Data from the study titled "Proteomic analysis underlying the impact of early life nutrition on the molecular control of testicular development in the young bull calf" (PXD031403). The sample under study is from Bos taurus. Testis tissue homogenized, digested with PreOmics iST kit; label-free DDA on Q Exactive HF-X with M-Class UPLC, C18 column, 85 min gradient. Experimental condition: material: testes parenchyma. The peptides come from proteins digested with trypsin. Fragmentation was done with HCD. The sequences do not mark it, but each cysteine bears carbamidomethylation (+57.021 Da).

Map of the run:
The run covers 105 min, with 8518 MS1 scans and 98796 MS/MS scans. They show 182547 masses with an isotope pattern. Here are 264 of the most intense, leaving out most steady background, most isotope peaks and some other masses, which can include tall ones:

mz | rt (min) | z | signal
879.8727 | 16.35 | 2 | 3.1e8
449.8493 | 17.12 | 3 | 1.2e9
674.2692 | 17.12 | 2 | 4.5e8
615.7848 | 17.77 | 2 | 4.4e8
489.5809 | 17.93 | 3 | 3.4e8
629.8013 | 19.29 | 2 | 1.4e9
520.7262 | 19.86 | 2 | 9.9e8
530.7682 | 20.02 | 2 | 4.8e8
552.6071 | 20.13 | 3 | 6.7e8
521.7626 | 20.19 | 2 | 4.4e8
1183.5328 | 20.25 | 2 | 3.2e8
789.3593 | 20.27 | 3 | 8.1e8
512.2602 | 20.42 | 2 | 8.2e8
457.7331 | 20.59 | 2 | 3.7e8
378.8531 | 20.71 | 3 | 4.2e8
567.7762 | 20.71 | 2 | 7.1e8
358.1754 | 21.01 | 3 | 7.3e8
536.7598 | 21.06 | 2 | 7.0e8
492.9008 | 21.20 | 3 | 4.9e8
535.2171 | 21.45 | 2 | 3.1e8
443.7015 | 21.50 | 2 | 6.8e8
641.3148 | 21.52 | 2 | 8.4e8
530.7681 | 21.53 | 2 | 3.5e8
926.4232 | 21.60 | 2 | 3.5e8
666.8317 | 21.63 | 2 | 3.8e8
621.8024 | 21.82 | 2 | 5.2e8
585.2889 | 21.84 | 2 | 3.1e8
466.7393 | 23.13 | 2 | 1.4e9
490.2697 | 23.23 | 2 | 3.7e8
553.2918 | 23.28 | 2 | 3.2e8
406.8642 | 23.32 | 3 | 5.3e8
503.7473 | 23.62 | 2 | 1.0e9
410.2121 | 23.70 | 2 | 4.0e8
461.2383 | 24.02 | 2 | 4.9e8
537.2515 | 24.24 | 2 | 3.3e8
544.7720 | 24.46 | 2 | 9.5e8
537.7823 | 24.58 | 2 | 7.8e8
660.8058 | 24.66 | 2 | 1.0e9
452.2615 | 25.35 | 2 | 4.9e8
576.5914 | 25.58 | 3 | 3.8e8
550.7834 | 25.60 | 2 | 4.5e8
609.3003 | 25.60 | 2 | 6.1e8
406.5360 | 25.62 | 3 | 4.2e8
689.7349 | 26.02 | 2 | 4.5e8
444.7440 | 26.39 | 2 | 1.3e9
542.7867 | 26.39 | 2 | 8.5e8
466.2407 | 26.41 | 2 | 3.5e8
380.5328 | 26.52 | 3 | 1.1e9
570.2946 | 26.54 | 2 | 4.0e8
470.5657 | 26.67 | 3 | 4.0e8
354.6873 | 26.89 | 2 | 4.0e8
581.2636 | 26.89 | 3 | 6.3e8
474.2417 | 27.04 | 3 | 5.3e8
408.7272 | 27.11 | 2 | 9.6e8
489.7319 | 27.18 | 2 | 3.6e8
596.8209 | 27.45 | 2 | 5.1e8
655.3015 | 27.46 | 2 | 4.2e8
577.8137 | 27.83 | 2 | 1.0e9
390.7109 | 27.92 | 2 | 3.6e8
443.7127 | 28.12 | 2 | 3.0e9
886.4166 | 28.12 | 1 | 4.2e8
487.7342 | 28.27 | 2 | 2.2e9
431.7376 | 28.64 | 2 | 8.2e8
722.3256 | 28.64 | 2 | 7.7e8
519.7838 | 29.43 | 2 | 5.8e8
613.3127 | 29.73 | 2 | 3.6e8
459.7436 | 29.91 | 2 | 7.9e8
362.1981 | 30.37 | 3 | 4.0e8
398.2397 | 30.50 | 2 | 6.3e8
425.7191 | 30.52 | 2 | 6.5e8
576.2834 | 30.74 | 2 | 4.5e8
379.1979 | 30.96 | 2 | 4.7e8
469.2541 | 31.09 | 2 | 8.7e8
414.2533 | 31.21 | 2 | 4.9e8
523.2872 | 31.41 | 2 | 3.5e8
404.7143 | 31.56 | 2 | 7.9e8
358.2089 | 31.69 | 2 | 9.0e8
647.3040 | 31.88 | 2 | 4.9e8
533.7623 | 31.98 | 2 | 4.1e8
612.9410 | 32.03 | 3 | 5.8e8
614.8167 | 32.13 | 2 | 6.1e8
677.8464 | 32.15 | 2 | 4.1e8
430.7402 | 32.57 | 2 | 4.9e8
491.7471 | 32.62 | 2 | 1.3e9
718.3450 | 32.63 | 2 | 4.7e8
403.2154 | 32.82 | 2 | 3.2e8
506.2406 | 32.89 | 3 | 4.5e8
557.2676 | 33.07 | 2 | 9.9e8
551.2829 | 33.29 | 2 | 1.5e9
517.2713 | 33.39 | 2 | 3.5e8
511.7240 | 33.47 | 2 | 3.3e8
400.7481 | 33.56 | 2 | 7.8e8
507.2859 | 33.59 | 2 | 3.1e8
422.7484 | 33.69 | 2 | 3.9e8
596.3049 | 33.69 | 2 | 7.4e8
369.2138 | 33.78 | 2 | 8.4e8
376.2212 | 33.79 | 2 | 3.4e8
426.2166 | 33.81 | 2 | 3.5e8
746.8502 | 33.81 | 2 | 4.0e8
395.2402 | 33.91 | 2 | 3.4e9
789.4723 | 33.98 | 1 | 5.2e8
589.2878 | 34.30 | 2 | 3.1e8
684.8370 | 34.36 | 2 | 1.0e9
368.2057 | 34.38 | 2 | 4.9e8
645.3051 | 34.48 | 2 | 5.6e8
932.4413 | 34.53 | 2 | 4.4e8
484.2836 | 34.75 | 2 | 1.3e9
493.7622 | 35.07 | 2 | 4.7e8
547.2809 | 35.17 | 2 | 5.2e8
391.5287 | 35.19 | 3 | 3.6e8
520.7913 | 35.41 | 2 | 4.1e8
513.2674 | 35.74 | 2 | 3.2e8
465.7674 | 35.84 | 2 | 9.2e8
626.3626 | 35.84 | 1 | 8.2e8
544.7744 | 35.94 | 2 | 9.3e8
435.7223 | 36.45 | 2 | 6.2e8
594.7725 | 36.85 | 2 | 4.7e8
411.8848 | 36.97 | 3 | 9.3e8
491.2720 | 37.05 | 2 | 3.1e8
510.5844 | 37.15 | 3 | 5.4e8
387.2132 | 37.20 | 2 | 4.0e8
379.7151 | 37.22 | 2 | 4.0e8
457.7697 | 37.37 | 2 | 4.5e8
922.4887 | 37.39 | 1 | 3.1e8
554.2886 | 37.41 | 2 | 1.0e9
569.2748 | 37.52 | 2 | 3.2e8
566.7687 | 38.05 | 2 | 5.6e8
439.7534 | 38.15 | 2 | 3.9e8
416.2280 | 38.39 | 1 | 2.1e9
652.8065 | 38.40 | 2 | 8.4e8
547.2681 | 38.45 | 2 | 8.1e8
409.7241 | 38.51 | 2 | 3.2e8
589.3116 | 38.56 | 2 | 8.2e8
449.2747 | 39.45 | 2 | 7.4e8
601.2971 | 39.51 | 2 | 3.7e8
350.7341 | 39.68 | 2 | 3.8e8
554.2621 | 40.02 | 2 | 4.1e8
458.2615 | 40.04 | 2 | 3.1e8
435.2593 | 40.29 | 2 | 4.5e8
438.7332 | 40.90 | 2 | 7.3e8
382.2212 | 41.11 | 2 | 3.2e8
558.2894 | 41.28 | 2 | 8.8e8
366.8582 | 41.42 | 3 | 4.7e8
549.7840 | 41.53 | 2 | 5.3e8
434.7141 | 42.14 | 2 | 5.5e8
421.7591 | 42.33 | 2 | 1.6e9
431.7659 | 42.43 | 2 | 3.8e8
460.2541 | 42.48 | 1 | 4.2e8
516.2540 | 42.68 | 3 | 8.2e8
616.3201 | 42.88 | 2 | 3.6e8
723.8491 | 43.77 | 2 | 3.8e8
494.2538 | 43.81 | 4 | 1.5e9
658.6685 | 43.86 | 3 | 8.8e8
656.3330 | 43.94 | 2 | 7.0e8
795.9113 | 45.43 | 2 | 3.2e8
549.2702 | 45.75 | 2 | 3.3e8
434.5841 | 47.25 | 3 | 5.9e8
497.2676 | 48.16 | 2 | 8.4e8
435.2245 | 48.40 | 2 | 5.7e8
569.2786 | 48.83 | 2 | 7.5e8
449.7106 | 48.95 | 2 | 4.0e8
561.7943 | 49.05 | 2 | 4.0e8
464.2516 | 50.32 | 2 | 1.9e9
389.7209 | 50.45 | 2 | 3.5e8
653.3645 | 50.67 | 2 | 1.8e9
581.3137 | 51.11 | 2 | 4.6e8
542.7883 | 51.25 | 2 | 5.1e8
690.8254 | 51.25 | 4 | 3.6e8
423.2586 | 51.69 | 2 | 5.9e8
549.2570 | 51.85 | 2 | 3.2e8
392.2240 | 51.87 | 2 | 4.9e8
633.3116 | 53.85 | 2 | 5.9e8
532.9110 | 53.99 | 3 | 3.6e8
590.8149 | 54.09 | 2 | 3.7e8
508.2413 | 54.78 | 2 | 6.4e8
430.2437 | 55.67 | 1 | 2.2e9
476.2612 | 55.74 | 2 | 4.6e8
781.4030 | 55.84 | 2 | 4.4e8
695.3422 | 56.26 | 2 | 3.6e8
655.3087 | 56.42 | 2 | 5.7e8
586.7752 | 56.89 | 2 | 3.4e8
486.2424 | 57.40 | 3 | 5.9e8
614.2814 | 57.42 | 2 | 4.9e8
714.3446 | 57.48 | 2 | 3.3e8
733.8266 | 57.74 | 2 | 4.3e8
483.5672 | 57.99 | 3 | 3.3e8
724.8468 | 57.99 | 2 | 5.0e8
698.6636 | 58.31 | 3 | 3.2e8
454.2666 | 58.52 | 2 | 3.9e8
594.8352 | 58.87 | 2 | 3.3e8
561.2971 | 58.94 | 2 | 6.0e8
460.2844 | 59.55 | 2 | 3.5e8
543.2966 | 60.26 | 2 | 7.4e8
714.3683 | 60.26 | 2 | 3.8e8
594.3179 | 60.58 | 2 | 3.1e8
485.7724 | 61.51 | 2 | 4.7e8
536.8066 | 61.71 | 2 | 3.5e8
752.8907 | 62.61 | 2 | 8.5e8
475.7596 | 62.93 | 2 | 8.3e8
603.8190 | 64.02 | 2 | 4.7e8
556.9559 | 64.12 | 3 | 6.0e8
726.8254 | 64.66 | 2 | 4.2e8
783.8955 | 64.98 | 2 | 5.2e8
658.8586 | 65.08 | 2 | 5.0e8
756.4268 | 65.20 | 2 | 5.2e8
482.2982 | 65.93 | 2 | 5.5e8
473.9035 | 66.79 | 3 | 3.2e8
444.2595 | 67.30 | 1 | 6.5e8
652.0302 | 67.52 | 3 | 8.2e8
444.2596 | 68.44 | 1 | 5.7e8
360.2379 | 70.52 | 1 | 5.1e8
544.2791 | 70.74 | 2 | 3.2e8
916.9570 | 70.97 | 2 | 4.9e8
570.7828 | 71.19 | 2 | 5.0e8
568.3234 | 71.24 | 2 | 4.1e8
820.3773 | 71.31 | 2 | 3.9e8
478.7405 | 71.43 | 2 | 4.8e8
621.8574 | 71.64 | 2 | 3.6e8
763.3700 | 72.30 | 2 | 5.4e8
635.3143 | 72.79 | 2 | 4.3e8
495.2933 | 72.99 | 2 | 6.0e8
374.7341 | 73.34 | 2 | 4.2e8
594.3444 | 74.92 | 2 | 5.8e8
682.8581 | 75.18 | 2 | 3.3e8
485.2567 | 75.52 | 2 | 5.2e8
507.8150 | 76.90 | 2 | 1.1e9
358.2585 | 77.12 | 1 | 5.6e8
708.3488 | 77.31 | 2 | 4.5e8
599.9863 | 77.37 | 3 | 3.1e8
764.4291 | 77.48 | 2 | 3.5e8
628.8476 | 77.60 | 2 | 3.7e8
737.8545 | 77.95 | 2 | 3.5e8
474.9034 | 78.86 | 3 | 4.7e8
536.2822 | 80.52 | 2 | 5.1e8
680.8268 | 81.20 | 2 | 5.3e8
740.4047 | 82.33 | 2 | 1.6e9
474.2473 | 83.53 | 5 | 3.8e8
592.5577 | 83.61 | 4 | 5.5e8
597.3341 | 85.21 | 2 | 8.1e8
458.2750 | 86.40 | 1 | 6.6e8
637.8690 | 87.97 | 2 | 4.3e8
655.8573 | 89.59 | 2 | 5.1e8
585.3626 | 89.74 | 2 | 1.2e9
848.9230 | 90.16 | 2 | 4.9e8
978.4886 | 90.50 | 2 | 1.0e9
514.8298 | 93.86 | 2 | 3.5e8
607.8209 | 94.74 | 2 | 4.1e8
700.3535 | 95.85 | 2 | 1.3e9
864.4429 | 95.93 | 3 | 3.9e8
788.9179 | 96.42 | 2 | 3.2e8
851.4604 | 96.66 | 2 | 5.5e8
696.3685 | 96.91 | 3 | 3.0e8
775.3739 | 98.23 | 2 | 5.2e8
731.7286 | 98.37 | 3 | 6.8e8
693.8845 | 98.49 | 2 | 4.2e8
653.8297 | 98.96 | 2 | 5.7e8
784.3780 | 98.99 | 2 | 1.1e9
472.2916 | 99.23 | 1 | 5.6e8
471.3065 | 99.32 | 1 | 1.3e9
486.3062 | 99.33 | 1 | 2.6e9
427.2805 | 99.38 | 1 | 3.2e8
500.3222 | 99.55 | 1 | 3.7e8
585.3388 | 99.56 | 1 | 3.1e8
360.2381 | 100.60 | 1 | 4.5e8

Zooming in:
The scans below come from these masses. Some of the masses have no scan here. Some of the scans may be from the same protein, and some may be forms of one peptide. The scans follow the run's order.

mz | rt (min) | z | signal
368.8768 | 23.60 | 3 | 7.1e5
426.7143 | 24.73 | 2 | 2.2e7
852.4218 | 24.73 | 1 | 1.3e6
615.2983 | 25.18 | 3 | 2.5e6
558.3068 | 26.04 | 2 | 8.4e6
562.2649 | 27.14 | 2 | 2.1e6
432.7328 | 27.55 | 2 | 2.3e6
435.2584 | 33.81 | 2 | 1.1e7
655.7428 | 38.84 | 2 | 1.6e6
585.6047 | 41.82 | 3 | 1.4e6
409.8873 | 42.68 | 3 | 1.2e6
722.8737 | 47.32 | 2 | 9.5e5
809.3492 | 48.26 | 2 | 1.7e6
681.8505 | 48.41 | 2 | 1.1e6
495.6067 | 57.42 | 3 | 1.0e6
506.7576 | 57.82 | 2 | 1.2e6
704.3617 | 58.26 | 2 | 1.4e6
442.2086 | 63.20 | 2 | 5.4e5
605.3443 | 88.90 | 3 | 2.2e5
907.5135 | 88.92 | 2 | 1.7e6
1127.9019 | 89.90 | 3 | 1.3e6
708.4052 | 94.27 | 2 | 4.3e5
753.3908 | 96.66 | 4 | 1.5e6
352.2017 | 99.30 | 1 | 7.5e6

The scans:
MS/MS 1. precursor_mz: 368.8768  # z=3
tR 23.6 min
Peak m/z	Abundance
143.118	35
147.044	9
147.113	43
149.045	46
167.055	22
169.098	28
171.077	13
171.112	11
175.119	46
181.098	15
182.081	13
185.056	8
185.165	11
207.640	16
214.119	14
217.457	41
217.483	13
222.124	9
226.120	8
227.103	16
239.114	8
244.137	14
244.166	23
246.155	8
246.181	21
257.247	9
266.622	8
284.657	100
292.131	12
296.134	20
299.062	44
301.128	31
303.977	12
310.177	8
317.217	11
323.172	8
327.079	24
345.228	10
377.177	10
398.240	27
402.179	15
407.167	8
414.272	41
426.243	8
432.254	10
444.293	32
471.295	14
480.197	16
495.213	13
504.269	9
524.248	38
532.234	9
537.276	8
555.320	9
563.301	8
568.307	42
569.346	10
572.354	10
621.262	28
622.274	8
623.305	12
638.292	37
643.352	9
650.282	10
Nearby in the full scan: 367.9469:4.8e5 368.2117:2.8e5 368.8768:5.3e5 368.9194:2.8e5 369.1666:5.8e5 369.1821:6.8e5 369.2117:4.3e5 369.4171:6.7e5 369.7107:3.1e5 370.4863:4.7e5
Interpretation: GTHLQPGPAVK
Match confidence: 90%
Protein: Inter-alpha-trypsin inhibitor heavy chain H5 (ITIH5, A2VE29)
Identified fragments: y_1 (147.113), y_4 2+ (207.640), y_2 (246.181), b_3 (296.134), y_3 (317.217), y_4 (414.272), y_5 (471.295), b_5 (537.276)

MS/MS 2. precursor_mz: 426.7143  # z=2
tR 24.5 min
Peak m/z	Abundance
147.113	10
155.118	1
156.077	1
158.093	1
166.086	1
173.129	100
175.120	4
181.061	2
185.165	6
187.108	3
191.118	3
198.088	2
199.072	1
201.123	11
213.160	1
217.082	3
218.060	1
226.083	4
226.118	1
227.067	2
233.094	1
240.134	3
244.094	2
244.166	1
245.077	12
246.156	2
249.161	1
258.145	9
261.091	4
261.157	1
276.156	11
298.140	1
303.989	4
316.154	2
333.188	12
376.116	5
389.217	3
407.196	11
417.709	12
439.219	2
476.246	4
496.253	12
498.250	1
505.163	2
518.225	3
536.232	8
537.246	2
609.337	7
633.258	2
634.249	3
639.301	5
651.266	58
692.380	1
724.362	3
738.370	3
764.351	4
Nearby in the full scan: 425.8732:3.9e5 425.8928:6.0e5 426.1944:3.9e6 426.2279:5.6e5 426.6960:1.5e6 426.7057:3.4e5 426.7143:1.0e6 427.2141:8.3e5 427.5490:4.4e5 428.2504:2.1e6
Interpretation: QDLYSAR
Match confidence: 99%
Protein: Spliceosome associated factor 1, recruiter of U4/U6.U5 tri-snRNP (SART1, F1MZ21)
Identified fragments: y_1-NH3 (158.093), y_1 (175.120), b_2-H2O (226.083), b_2-NH3 (227.067), b_2 (244.094), y_2 (246.156), y_3 (333.188), p-H2O 2+ (417.709), y_4 (496.253), y_5 (609.337), y_6 (724.362)

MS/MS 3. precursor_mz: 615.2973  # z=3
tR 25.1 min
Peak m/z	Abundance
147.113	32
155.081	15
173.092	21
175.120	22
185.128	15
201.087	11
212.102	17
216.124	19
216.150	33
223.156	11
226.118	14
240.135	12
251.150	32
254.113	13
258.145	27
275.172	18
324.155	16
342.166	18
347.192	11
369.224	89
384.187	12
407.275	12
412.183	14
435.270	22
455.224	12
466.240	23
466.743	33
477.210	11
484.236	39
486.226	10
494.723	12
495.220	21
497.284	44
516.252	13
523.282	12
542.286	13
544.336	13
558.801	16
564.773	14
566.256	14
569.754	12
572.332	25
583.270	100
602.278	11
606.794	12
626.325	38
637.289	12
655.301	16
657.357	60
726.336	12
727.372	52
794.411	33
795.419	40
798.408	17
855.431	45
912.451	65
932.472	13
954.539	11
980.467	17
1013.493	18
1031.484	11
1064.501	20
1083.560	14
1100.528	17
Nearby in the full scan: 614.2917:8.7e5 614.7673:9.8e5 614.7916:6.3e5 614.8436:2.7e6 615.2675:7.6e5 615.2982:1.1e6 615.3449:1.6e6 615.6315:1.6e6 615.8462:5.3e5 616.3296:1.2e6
Interpretation: EAAGTTAAASTGGATEQPPR
Match confidence: 99%
Protein: Spliceosome associated factor 1, recruiter of U4/U6.U5 tri-snRNP (SART1, F1MZ21)
Identified fragments: a_2 (173.092), y_1 (175.120), b_2 (201.087), b_3-H2O (254.113), y_3 (369.224), b_5-H2O (412.183), y_4 (497.284), b_7 (602.278), y_5 (626.325), b_8-H2O (655.301), b_9-H2O (726.336), y_6 (727.372), y_7 (798.408), y_8 (855.431), y_9 (912.451), y_10 (1013.493), y_11 (1100.528)

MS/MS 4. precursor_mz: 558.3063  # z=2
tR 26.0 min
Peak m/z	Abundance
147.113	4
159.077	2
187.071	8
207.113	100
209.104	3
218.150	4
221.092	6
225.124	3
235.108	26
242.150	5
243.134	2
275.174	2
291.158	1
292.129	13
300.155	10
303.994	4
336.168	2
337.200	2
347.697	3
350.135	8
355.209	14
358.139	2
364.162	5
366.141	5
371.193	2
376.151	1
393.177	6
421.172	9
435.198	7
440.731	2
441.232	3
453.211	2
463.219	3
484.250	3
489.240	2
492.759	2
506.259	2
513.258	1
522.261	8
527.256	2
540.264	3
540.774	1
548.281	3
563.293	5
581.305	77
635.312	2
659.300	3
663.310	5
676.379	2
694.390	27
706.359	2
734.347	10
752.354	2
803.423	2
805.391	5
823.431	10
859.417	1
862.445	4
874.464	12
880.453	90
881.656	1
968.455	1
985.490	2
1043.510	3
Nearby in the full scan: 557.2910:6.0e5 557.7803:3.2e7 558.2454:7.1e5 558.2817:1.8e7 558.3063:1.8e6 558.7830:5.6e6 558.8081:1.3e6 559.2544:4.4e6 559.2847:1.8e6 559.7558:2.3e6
Interpretation: LQAENTALQK
Match confidence: 90%
Protein: GRIP1 associated protein 1 (GRIPAP1, E1BPP9)
Identified fragments: y_1 (147.113), b_2-NH3 (225.124), b_2 (242.150), y_2 (275.174), y_9-H2O 2+ (492.759), y_7 (803.423), b_8-H2O (823.431), y_8 (874.464), y_9-NH3 (985.490)

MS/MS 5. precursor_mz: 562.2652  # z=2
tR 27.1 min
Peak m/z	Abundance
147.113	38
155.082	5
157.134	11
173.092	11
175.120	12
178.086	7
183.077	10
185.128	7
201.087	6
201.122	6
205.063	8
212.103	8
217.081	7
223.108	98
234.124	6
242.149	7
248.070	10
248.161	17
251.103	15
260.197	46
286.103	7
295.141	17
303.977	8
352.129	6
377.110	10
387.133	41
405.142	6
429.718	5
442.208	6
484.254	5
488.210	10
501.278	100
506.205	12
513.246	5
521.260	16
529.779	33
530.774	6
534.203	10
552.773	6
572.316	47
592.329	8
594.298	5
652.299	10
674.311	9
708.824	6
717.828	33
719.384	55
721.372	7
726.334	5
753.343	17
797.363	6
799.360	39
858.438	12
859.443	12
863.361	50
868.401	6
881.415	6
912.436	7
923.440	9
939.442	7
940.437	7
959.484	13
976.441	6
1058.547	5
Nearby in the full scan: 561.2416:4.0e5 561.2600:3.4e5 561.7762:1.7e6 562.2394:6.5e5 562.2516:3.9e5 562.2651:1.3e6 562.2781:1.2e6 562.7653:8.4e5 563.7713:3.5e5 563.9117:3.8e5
Interpretation: EAGM[+15.9949]FAPTQR
Match confidence: 99%
Protein: choline-phosphate cytidylyltransferase (PCYT1A, A0A3Q1M4Q5)
Identified fragments: a_2 (173.092), y_1 (175.120), b_2-H2O (183.077), b_2 (201.087), b_4-H2O (387.133), b_4 (405.142), y_4-NH3 (484.254), y_4 (501.278), b_5-H2O (534.203), y_5 (572.316), y_6 (719.384), y_8-CH4SO (859.443), y_8 (923.440)

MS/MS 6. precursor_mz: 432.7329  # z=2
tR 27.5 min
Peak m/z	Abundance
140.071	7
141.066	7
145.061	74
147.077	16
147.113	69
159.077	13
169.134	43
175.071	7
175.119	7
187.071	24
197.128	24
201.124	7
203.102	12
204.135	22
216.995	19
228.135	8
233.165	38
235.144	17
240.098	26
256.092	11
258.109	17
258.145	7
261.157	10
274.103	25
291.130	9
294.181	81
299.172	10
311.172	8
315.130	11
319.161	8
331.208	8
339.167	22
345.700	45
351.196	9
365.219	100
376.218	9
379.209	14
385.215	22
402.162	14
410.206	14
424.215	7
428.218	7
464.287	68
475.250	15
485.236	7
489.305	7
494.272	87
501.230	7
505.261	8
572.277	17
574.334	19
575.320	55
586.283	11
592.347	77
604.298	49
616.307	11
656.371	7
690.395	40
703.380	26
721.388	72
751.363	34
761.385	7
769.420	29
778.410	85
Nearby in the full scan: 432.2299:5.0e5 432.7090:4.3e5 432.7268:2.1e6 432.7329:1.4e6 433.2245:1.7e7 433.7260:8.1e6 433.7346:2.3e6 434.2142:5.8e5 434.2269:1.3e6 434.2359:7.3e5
Interpretation: FLNASANK
Match confidence: 25%
Alternatives: SSPVYVGR [10%]
Protein: protein-serine/threonine phosphatase (PHLPP1, A0A3Q1N224), if the peptide is right
Identified fragments, taking the likeliest candidate: y_1 (147.113), a_2 (233.165), b_2 (261.157), p-NH3 2+ (424.215), y_6-H2O (586.283), b_6 (604.298)
Probable second peptide in the scan: SGEQVAFK, charge 2, m/z 433.22; its peaks: b_2 (145.061), b_3 (274.103), y_2 (294.181), y_3 (365.219), b_4 (402.162), y_4 (464.287), b_5 (501.230), y_5 (592.347), y_6 (721.388), y_7 (778.410)

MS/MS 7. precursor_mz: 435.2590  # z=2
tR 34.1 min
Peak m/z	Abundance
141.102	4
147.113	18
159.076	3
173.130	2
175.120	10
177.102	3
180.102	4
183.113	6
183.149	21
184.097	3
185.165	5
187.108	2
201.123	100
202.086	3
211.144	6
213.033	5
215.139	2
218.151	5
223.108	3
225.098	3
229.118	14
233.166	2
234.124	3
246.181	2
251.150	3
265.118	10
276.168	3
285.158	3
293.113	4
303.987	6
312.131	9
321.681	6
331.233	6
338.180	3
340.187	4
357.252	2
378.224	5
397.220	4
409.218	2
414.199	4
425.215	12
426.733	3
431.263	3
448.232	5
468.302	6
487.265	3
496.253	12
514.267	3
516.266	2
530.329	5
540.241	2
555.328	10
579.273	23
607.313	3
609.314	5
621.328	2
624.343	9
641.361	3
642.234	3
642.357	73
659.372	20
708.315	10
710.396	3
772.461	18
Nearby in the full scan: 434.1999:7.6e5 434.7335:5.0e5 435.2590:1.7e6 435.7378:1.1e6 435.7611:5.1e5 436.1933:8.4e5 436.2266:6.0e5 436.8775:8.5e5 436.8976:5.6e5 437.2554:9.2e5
Interpretation: PLEVNAVK
Match confidence: 99%
Protein: Spliceosome associated factor 1, recruiter of U4/U6.U5 tri-snRNP (SART1, F1MZ21)
Identified fragments: y_1 (147.113), a_2 (183.149), b_2 (211.144), y_2 (246.181), internal VNA (285.158), y_6-NH3 2+ (321.681), b_3 (340.187), y_7-NH3 2+ (378.224), internal EVNA (414.199), y_4 (431.263), y_5 (530.329), b_6-NH3 (607.313), b_6 (624.343), y_6-H2O (641.361), y_6 (659.372), y_7 (772.461)

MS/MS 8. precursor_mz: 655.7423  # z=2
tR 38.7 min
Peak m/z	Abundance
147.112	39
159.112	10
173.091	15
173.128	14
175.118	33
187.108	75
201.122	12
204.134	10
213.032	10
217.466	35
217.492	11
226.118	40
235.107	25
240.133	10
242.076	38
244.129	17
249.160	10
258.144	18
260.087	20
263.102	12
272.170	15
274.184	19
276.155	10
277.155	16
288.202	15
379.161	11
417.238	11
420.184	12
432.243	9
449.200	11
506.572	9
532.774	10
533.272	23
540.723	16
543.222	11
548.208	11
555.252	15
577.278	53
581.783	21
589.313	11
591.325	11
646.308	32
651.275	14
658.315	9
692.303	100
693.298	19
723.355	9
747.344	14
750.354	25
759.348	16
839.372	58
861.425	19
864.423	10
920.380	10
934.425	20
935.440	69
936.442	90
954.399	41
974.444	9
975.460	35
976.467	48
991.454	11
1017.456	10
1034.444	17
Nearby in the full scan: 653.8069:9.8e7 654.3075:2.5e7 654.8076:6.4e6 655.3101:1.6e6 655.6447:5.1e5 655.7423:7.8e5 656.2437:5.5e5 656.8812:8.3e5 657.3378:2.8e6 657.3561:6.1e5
Interpretation: no confident match

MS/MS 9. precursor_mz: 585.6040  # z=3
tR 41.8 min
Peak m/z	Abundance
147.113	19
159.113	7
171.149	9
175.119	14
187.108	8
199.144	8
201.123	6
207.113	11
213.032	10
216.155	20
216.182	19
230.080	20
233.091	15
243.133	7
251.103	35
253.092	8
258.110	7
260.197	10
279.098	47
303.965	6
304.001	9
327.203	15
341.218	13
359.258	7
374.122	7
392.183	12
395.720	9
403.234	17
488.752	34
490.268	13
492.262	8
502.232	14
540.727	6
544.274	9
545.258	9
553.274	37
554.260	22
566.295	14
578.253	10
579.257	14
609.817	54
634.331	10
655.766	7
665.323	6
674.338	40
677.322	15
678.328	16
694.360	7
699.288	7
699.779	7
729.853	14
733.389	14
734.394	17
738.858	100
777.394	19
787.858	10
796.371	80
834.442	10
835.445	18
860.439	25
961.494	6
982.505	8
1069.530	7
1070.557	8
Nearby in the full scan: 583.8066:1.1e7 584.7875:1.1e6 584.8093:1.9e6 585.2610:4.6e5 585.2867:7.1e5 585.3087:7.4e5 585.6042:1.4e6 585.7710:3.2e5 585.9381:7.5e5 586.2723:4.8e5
Interpretation: YDEELEGERPQSFR
Match confidence: 99%
Protein: Spliceosome associated factor 1, recruiter of U4/U6.U5 tri-snRNP (SART1, F1MZ21)
Identified fragments: y_1 (175.119), internal EL (243.133), a_2 (251.103), b_2 (279.098), internal DEE (374.122), y_6 2+ (395.720), y_8 2+ (488.752), y_9 2+ (553.274), y_10 2+ (609.817), y_5 (634.331), y_11 2+ (674.338), y_12-H2O 2+ (729.853), y_12 2+ (738.858), y_13-NH3 2+ (787.858), y_13 2+ (796.371)

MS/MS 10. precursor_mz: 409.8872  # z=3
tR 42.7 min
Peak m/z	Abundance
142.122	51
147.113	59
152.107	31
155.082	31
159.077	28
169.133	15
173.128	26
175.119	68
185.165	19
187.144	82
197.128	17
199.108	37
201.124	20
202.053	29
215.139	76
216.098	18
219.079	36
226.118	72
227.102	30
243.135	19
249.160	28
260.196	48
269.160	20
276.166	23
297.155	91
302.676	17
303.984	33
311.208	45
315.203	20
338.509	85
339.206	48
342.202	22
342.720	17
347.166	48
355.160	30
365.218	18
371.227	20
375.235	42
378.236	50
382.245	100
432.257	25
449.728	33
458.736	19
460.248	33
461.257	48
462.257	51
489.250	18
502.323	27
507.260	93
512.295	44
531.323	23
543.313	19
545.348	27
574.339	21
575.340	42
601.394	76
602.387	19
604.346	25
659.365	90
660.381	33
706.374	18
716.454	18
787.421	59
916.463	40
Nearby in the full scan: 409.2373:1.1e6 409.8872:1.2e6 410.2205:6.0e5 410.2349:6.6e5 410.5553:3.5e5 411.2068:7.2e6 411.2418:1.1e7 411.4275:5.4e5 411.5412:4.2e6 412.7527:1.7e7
Interpretation: LTPEQFHVTR
Match confidence: 99%
Protein: Peptide-methionine (R)-S-oxide reductase (MSRB2, F1MGJ1)
Identified fragments: y_1 (175.119), a_2 (187.144), b_2-H2O (197.128), b_2 (215.139), y_2 (276.166), y_8 3+ (338.509), internal PEQ (355.160), y_3 (375.235), y_7-H2O 2+ (449.728), y_7 2+ (458.736), y_8 2+ (507.260), y_4 (512.295), y_5 (659.365), y_6 (787.421), y_7 (916.463)

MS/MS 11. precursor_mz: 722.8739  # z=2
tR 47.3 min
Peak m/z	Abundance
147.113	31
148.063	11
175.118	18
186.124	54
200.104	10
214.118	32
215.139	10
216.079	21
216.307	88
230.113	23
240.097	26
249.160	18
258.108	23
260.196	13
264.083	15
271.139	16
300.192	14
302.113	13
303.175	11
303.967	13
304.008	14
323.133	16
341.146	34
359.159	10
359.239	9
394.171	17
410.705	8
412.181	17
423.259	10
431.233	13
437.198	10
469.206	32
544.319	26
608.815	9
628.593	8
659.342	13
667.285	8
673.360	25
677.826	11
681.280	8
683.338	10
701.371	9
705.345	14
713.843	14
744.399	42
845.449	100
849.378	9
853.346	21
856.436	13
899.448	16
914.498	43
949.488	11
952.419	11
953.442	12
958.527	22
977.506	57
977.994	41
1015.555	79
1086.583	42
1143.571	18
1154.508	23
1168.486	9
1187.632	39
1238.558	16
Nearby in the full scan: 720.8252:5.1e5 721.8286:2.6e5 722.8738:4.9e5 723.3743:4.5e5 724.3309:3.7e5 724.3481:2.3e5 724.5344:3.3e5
Interpretation: EQTAGLTAELQQR
Match confidence: 99%
Protein: GRIP1 associated protein 1 (GRIPAP1, E1BPP9)
Identified fragments: y_1 (175.118), internal LT (215.139), a_2 (230.113), b_2-H2O (240.097), b_2 (258.108), y_2 (303.175), b_3-H2O (341.146), b_3 (359.159), b_4-H2O (412.181), y_3 (431.233), b_5-H2O (469.206), y_4 (544.319), y_5 (673.360), b_7-H2O (683.338), y_6 (744.399), y_7 (845.449), y_8 (958.527), y_9 (1015.555), y_10 (1086.583), y_11 (1187.632)

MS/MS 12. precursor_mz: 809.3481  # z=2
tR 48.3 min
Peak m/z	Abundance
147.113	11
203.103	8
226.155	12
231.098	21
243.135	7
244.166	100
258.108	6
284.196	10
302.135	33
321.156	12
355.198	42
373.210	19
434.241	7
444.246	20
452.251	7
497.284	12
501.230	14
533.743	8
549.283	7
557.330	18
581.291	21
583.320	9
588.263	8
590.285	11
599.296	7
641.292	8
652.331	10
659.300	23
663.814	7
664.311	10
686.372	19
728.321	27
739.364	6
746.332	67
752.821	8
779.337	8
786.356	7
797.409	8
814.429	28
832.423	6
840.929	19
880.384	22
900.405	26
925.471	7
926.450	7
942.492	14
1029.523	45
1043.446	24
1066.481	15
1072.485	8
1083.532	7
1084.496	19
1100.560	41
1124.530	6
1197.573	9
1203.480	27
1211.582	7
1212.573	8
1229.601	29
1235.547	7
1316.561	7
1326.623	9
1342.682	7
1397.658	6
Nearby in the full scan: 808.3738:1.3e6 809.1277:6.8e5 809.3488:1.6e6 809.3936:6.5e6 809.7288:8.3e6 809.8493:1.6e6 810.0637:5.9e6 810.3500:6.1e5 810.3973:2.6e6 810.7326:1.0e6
Interpretation: TEALCYTDDTAMAR
Match confidence: 99%
Protein: ADP-ribosylhydrolase ARH3 (ADPRS, Q3SYV9)
Identified fragments: a_2 (203.103), b_2 (231.098), b_3 (302.135), y_5 (549.283), y_6 (664.311), y_7 (779.337), y_8 (880.384), y_9 (1043.446), y_10 (1203.480), y_11 (1316.561)
Probable second peptide in the scan: KDEGASASPGPSLEASQQELAEPK, charge 3, m/z 809.40; its peaks: y_1 (147.113), y_2 (244.166), y_3 (373.210), y_4 (444.246), b_5 (501.230), y_5 (557.330), b_6 (588.263), b_7 (659.300), y_6 (686.372), b_8 (746.332), y_7 (814.429), b_10 (900.405), y_8 (942.492), y_9 (1029.523), b_12 (1084.496), y_10 (1100.560), b_13 (1197.573), y_11 (1229.601), b_14 (1326.623), y_12 (1342.682), b_15 (1397.658)

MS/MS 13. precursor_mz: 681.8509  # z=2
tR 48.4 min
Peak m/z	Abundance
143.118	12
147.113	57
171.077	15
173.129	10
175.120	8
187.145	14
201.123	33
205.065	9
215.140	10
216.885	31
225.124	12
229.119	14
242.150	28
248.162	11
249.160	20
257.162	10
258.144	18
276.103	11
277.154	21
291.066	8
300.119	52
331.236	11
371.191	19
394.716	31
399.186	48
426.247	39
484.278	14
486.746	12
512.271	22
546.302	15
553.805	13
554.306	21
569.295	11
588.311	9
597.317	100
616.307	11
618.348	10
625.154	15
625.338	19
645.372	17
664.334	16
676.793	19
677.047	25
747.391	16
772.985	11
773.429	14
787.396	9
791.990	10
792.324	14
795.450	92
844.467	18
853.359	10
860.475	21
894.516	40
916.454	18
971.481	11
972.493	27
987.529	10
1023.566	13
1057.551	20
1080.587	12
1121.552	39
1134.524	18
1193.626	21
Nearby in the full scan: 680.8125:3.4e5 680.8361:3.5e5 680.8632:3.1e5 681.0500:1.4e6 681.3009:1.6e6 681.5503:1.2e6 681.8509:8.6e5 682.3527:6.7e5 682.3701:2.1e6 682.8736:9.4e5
Interpretation: LQNM[+15.9949]LEEQLTK
Match confidence: 99%
Protein: GRIP1 associated protein 1 (GRIPAP1, E1BPP9)
Identified fragments: y_1 (147.113), b_2-NH3 (225.124), b_2 (242.150), y_2 (248.162), b_5 (616.307), y_5 (618.348), y_6 (747.391), y_7 (860.475), y_9-CH4SO (1057.551), y_9 (1121.552)

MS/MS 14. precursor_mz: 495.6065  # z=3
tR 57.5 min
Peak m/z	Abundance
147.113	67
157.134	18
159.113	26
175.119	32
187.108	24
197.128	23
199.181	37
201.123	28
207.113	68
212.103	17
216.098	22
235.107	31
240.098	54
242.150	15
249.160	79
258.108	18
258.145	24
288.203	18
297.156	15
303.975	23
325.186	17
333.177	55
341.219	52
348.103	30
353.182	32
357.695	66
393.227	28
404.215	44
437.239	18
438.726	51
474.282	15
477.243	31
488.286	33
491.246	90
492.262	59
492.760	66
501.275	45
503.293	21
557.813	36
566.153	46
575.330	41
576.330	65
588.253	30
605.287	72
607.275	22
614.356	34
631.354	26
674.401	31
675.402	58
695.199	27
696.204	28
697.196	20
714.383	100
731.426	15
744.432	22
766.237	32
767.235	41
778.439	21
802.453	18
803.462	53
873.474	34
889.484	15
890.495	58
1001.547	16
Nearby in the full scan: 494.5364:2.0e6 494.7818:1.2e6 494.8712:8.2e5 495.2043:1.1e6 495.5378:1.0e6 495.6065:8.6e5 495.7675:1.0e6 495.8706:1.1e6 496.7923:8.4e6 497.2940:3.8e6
Interpretation: EQLIQELQEARK
Match confidence: 99%
Protein: GRIP1 associated protein 1 (GRIPAP1, E1BPP9)
Identified fragments: y_1 (147.113), b_2-H2O (240.098), b_2 (258.108), b_3-H2O (353.182), y_7 2+ (437.239), y_8-H2O 2+ (492.262), y_8-NH3 2+ (492.760), y_8 2+ (501.275), y_4 (503.293), y_9 2+ (557.813), y_10 2+ (614.356), y_5 (631.354), y_6 (744.432), y_7 (873.474), y_8 (1001.547)
Probable second peptide in the scan: VSQVTWLR, charge 2, m/z 494.78; its peaks: y_1 (175.119), b_2 (187.108), y_2 (288.203), y_3 (474.282), y_4 (575.330), y_5 (674.401), y_6 (802.453), y_7 (889.484)

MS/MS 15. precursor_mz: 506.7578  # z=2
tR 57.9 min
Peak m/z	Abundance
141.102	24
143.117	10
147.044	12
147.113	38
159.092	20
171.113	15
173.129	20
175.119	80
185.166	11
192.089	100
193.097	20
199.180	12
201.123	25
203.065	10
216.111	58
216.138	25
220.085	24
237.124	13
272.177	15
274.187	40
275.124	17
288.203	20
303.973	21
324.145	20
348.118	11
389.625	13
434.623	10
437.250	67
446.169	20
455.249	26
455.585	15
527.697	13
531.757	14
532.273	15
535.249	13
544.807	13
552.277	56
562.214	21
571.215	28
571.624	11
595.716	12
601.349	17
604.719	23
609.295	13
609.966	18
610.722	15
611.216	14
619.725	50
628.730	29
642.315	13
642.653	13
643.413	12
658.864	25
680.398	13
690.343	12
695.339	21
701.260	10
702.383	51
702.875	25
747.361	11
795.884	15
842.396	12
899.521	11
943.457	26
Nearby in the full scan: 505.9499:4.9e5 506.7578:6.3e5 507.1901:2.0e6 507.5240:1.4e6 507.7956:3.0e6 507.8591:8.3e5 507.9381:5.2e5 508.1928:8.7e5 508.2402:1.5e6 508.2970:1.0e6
Interpretation: IGFYDEIR
Match confidence: 80%
Protein: Inter-alpha-trypsin inhibitor heavy chain H5 (ITIH5, A2VE29), if the peptide is right
Identified fragments: a_2 (143.117), b_2 (171.113), y_1 (175.119), y_2 (288.203), y_4 (532.273), y_5 (695.339)

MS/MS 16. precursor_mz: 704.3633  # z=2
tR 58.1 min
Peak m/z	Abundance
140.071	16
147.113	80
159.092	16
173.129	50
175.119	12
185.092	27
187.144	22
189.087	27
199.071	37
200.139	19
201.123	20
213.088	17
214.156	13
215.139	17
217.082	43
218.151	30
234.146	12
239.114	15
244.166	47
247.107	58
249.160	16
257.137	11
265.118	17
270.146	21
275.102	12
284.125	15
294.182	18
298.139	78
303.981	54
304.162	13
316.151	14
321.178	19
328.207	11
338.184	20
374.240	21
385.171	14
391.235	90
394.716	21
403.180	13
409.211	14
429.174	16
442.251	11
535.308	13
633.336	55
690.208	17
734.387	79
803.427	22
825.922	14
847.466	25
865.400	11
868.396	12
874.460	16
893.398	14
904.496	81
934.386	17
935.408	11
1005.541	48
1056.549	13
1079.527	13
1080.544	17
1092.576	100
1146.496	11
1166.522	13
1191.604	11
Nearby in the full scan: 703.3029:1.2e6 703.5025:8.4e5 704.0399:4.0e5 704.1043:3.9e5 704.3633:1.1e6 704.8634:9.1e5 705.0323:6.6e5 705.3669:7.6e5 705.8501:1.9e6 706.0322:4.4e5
Interpretation: DTVSTGLTGAMGVAK
Match confidence: 99%
Protein: Perilipin-4 (PLIN4, A0A3Q1LS93)
Identified fragments: y_1 (147.113), internal LT-CO (187.144), a_2 (189.087), b_2-H2O (199.071), y_2-H2O (200.139), y_2-NH3 (201.123), internal LT (215.139), b_2 (217.082), y_2 (218.151), b_3-H2O (298.139), b_3 (316.151), y_4 (374.240), b_4-H2O (385.171), b_4 (403.180), y_7 (633.336), y_8 (734.387), y_9 (847.466), y_10 (904.496), y_11 (1005.541), y_12 (1092.576)

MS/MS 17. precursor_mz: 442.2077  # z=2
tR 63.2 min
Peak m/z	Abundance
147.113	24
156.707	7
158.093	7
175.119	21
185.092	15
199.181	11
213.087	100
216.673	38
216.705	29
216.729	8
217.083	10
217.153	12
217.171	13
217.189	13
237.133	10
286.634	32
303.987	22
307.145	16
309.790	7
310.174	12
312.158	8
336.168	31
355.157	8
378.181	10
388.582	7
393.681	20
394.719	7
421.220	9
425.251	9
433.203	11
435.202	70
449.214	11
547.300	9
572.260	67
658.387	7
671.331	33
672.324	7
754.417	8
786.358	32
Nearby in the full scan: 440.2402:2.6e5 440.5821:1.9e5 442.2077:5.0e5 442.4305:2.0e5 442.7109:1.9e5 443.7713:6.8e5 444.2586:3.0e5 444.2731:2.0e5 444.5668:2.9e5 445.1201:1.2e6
Interpretation: PDVHGACK
Match confidence: 99%
Protein: Lactoylglutathione lyase (GLO1, A4FUZ1)
Identified fragments: y_1 (147.113), a_2 (185.092), b_2 (213.087), internal VH (237.133), y_5 2+ (286.634), y_2 (307.145), b_3 (312.158), y_6 2+ (336.168), y_3 (378.181), y_7 2+ (393.681), a_4 (421.220), p-H2O 2+ (433.203), y_4 (435.202), b_4 (449.214), y_5 (572.260), y_6 (671.331), y_7 (786.358)

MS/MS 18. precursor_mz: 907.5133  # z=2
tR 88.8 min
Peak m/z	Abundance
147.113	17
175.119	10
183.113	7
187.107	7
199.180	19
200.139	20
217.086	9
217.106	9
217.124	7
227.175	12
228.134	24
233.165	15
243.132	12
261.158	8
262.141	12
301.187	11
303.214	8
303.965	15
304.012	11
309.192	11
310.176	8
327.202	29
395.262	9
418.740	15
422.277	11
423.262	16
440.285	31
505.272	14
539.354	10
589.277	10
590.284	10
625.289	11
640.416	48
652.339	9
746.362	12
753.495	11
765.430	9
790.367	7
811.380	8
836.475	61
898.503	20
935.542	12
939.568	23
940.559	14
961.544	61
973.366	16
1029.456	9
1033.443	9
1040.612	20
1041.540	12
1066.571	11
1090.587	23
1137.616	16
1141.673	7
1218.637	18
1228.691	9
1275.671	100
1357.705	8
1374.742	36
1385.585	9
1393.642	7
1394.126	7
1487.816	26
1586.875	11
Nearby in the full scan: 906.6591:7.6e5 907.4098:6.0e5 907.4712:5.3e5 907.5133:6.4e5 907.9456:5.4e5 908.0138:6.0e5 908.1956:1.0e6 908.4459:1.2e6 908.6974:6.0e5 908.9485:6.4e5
Interpretation: QVVLVGQEPVLFSGSVR
Match confidence: 99%
Protein: Antigen peptide transporter 2 (TAP2, E1BJS0)
Identified fragments: y_1 (175.119), internal SV (187.107), a_2 (200.139), b_2 (228.134), internal LF-CO (233.165), internal LF (261.158), b_3-H2O (309.192), b_3-NH3 (310.176), b_3 (327.202), b_4-H2O (422.277), b_4-NH3 (423.262), b_4 (440.285), y_5 (505.272), b_5 (539.354), y_6 (652.339), y_7 (765.430), p-H2O 2+ (898.503), y_9 (961.544), y_10 (1090.587), y_11 (1218.637), y_12 (1275.671), y_13-NH3 (1357.705), y_13 (1374.742), y_14 (1487.816), y_15 (1586.875)

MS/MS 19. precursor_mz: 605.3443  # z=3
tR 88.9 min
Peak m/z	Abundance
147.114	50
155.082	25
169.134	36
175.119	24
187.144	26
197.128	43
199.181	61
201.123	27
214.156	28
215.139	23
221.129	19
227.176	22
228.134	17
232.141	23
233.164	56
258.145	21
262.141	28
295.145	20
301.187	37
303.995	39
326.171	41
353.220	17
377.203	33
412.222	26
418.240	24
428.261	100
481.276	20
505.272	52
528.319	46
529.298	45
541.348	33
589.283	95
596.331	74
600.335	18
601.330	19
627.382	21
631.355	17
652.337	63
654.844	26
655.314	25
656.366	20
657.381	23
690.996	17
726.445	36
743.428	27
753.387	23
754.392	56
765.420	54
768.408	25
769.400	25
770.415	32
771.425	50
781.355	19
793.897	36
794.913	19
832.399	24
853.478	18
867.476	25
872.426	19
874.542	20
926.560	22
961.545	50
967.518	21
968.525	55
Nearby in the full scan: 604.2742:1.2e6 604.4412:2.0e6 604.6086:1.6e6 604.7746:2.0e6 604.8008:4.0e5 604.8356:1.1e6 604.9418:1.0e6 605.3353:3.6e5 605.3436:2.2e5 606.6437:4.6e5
Same neutral mass as scan 18, in a different charge state and at about the same time. The peaks in common include scan 18's b_2, y_1, y_5, y_6, y_7 and y_9.
Interpretation: QVVLVGQEPVLFSGSVR
Match confidence: 90%
Protein: Antigen peptide transporter 2 (TAP2, E1BJS0)
Identified fragments: y_1 (175.119), b_2 (228.134), y_4 (418.240), y_9 2+ (481.276), y_5 (505.272), y_6 (652.337), y_7 (765.420), b_8 (853.478), y_9 (961.545)

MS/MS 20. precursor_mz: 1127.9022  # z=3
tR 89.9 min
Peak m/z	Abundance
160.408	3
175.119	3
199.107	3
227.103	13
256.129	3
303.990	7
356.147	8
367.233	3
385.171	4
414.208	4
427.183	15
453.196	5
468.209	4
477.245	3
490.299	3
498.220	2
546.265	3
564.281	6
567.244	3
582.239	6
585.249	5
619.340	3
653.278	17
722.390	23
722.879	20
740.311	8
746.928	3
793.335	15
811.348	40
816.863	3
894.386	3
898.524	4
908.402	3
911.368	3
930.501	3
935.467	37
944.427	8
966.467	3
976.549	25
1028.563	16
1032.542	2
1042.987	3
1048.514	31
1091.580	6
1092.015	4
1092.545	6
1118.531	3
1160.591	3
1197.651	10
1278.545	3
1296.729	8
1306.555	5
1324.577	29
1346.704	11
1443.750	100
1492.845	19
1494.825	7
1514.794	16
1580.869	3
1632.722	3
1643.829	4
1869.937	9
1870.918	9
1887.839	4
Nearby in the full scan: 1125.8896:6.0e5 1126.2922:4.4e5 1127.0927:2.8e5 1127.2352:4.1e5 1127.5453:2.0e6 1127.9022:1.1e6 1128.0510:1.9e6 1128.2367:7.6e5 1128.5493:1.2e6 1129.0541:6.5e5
Interpretation: EAGRPPAASEGEGDPPGGPASPVVAPMPLAEVELK as its M+2 isotope
Match confidence: 60%
Protein: GRIP1 associated protein 1 (GRIPAP1, E1BPP9), if the peptide is right
Identified fragments: b_4 (414.208), y_14 2+ (746.928), b_18 2+ (816.863), y_8 (898.524), b_21 2+ (944.427), b_10 (966.467), y_21 2+ (1028.563), b_24 2+ (1092.015), b_25-H2O 2+ (1118.531), y_11 (1197.651), y_12 (1296.729), b_14-H2O (1306.555), b_14 (1324.577), y_14 (1492.845), b_18 (1632.722), b_21 (1887.839)

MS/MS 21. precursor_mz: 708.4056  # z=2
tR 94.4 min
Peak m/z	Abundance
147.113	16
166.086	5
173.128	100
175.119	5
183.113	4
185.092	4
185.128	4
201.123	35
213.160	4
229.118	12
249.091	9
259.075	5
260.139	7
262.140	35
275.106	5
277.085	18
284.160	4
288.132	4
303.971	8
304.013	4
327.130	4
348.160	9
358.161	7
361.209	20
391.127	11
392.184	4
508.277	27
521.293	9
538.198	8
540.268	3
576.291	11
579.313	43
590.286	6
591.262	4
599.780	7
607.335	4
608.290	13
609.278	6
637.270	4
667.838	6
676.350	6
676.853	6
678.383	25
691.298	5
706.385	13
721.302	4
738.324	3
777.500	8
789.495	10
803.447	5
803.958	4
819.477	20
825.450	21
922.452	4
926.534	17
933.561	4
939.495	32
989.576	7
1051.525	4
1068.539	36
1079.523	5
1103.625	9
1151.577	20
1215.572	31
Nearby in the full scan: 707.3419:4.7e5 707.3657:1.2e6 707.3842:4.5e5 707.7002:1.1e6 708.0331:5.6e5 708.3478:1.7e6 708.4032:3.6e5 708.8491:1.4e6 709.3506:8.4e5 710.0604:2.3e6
Interpretation: IAQNGILGDFIVR
Match confidence: 90%
Protein: Inter-alpha-trypsin inhibitor heavy chain H5 (ITIH5, A2VE29)
Identified fragments: y_1 (175.119), b_2 (185.128), y_11-H2O 2+ (607.335), y_6 (706.385), y_7 (819.477), y_9 (989.576), y_10 (1103.625)
Probable second peptide in the scan: TVM[+15.9949]ENFVAFVDK, charge 2, m/z 708.35; its peaks: y_1 (147.113), b_2 (201.123), y_2 (262.140), b_3 (348.160), y_3 (361.209), y_4 (508.277), y_5 (579.313), y_6 (678.383), y_7 (825.450), y_8 (939.495), y_9 (1068.539), y_10 (1215.572)

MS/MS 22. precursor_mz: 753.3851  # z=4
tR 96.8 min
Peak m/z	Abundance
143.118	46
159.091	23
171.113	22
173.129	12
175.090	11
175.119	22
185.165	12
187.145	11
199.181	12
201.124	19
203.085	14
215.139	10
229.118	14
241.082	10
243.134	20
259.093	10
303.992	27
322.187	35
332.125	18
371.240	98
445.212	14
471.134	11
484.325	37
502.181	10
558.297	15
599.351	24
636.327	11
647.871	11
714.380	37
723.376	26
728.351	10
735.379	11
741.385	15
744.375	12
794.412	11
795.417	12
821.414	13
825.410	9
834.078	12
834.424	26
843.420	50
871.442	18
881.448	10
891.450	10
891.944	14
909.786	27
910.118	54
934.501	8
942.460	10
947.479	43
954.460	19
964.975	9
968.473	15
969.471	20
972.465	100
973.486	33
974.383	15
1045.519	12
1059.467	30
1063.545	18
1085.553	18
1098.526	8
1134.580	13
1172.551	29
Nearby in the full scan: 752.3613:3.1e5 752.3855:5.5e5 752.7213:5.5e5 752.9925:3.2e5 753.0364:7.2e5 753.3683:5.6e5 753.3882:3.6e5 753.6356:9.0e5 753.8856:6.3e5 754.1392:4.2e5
Interpretation: AVIDLNNRWFN[+0.9840]GQPIHAELSPVTDFR
Match confidence: 50%
Alternatives: AVIDLNNRWFNGQ[+0.9840]PIHAELSPVTDFR [50%]
Protein: Splicing factor U2AF 35 kDa subunit (U2AF1, A1A4K8)
Identified fragments, taking the likeliest candidate: a_2 (143.118), imm W (159.091), b_2 (171.113), y_1 (175.119), y_2 (322.187), y_11 2+ (636.327), b_7-NH3 (723.376), y_13 2+ (741.385), y_7 (821.414), y_15-NH3 2+ (825.410), y_22 3+ (871.442), y_16 2+ (891.450), y_16 2+ iso1 (891.944), y_23 3+ (909.786), y_23 3+ iso1 (910.118), y_8 (934.501), y_24 3+ (947.479), y_17 2+ (964.975), y_9-H2O (1045.519), y_9 (1063.545), y_10 (1134.580)

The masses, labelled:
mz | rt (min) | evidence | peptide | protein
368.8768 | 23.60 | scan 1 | GTHLQPGPAVK | ITIH5
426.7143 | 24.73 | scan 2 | QDLYSAR | SART1
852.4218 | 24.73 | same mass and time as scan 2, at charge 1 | QDLYSAR | SART1
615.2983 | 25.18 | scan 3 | EAAGTTAAASTGGATEQPPR | SART1
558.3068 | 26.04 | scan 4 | LQAENTALQK | GRIPAP1
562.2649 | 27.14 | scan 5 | EAGM[+15.9949]FAPTQR | PCYT1A
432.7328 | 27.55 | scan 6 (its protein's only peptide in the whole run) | FLNASANK (only a guess) | PHLPP1, if the peptide is right (rests on one peptide)
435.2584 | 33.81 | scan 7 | PLEVNAVK | SART1
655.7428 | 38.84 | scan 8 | not assigned | -
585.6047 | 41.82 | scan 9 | YDEELEGERPQSFR | SART1
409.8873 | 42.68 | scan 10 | LTPEQFHVTR | MSRB2
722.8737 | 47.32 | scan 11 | EQTAGLTAELQQR | GRIPAP1
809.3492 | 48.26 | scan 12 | TEALCYTDDTAMAR | ADPRS
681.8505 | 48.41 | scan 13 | LQNM[+15.9949]LEEQLTK | GRIPAP1
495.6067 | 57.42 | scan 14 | EQLIQELQEARK | GRIPAP1
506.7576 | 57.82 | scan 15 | IGFYDEIR (uncertain) | ITIH5, if the peptide is right
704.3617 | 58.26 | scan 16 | DTVSTGLTGAMGVAK | PLIN4
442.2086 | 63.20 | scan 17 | PDVHGACK | GLO1
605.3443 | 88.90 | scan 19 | QVVLVGQEPVLFSGSVR | TAP2
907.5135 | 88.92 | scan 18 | QVVLVGQEPVLFSGSVR | TAP2
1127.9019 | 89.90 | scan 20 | EAGRPPAASEGEGDPPGGPASPVVAPMPLAEVELK as its M+2 isotope (uncertain) | GRIPAP1, if the peptide is right
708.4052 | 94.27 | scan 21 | IAQNGILGDFIVR | ITIH5
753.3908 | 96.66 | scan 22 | AVIDLNNRWFN[+0.9840]GQPIHAELSPVTDFR (site uncertain) | U2AF1
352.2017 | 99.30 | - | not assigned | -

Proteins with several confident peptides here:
- Scans 1 and 21: 2 peptides of Inter-alpha-trypsin inhibitor heavy chain H5 (ITIH5, A2VE29). These scans cover residues 249-261 and 656-666 of its 940 residues. Scan 15 may belong here too.
- Scans 2, 3, 7 and 9: 4 peptides of Spliceosome associated factor 1, recruiter of U4/U6.U5 tri-snRNP (SART1, F1MZ21). These scans cover residues 12-31, 134-141, 246-252 and 337-350 of its 802 residues.
- Scans 4, 11, 13 and 14: 4 peptides of GRIP1 associated protein 1 (GRIPAP1, E1BPP9). These scans cover residues 131-140, 352-364, 404-415 and 786-796 of its 832 residues. Scan 20 may belong here too.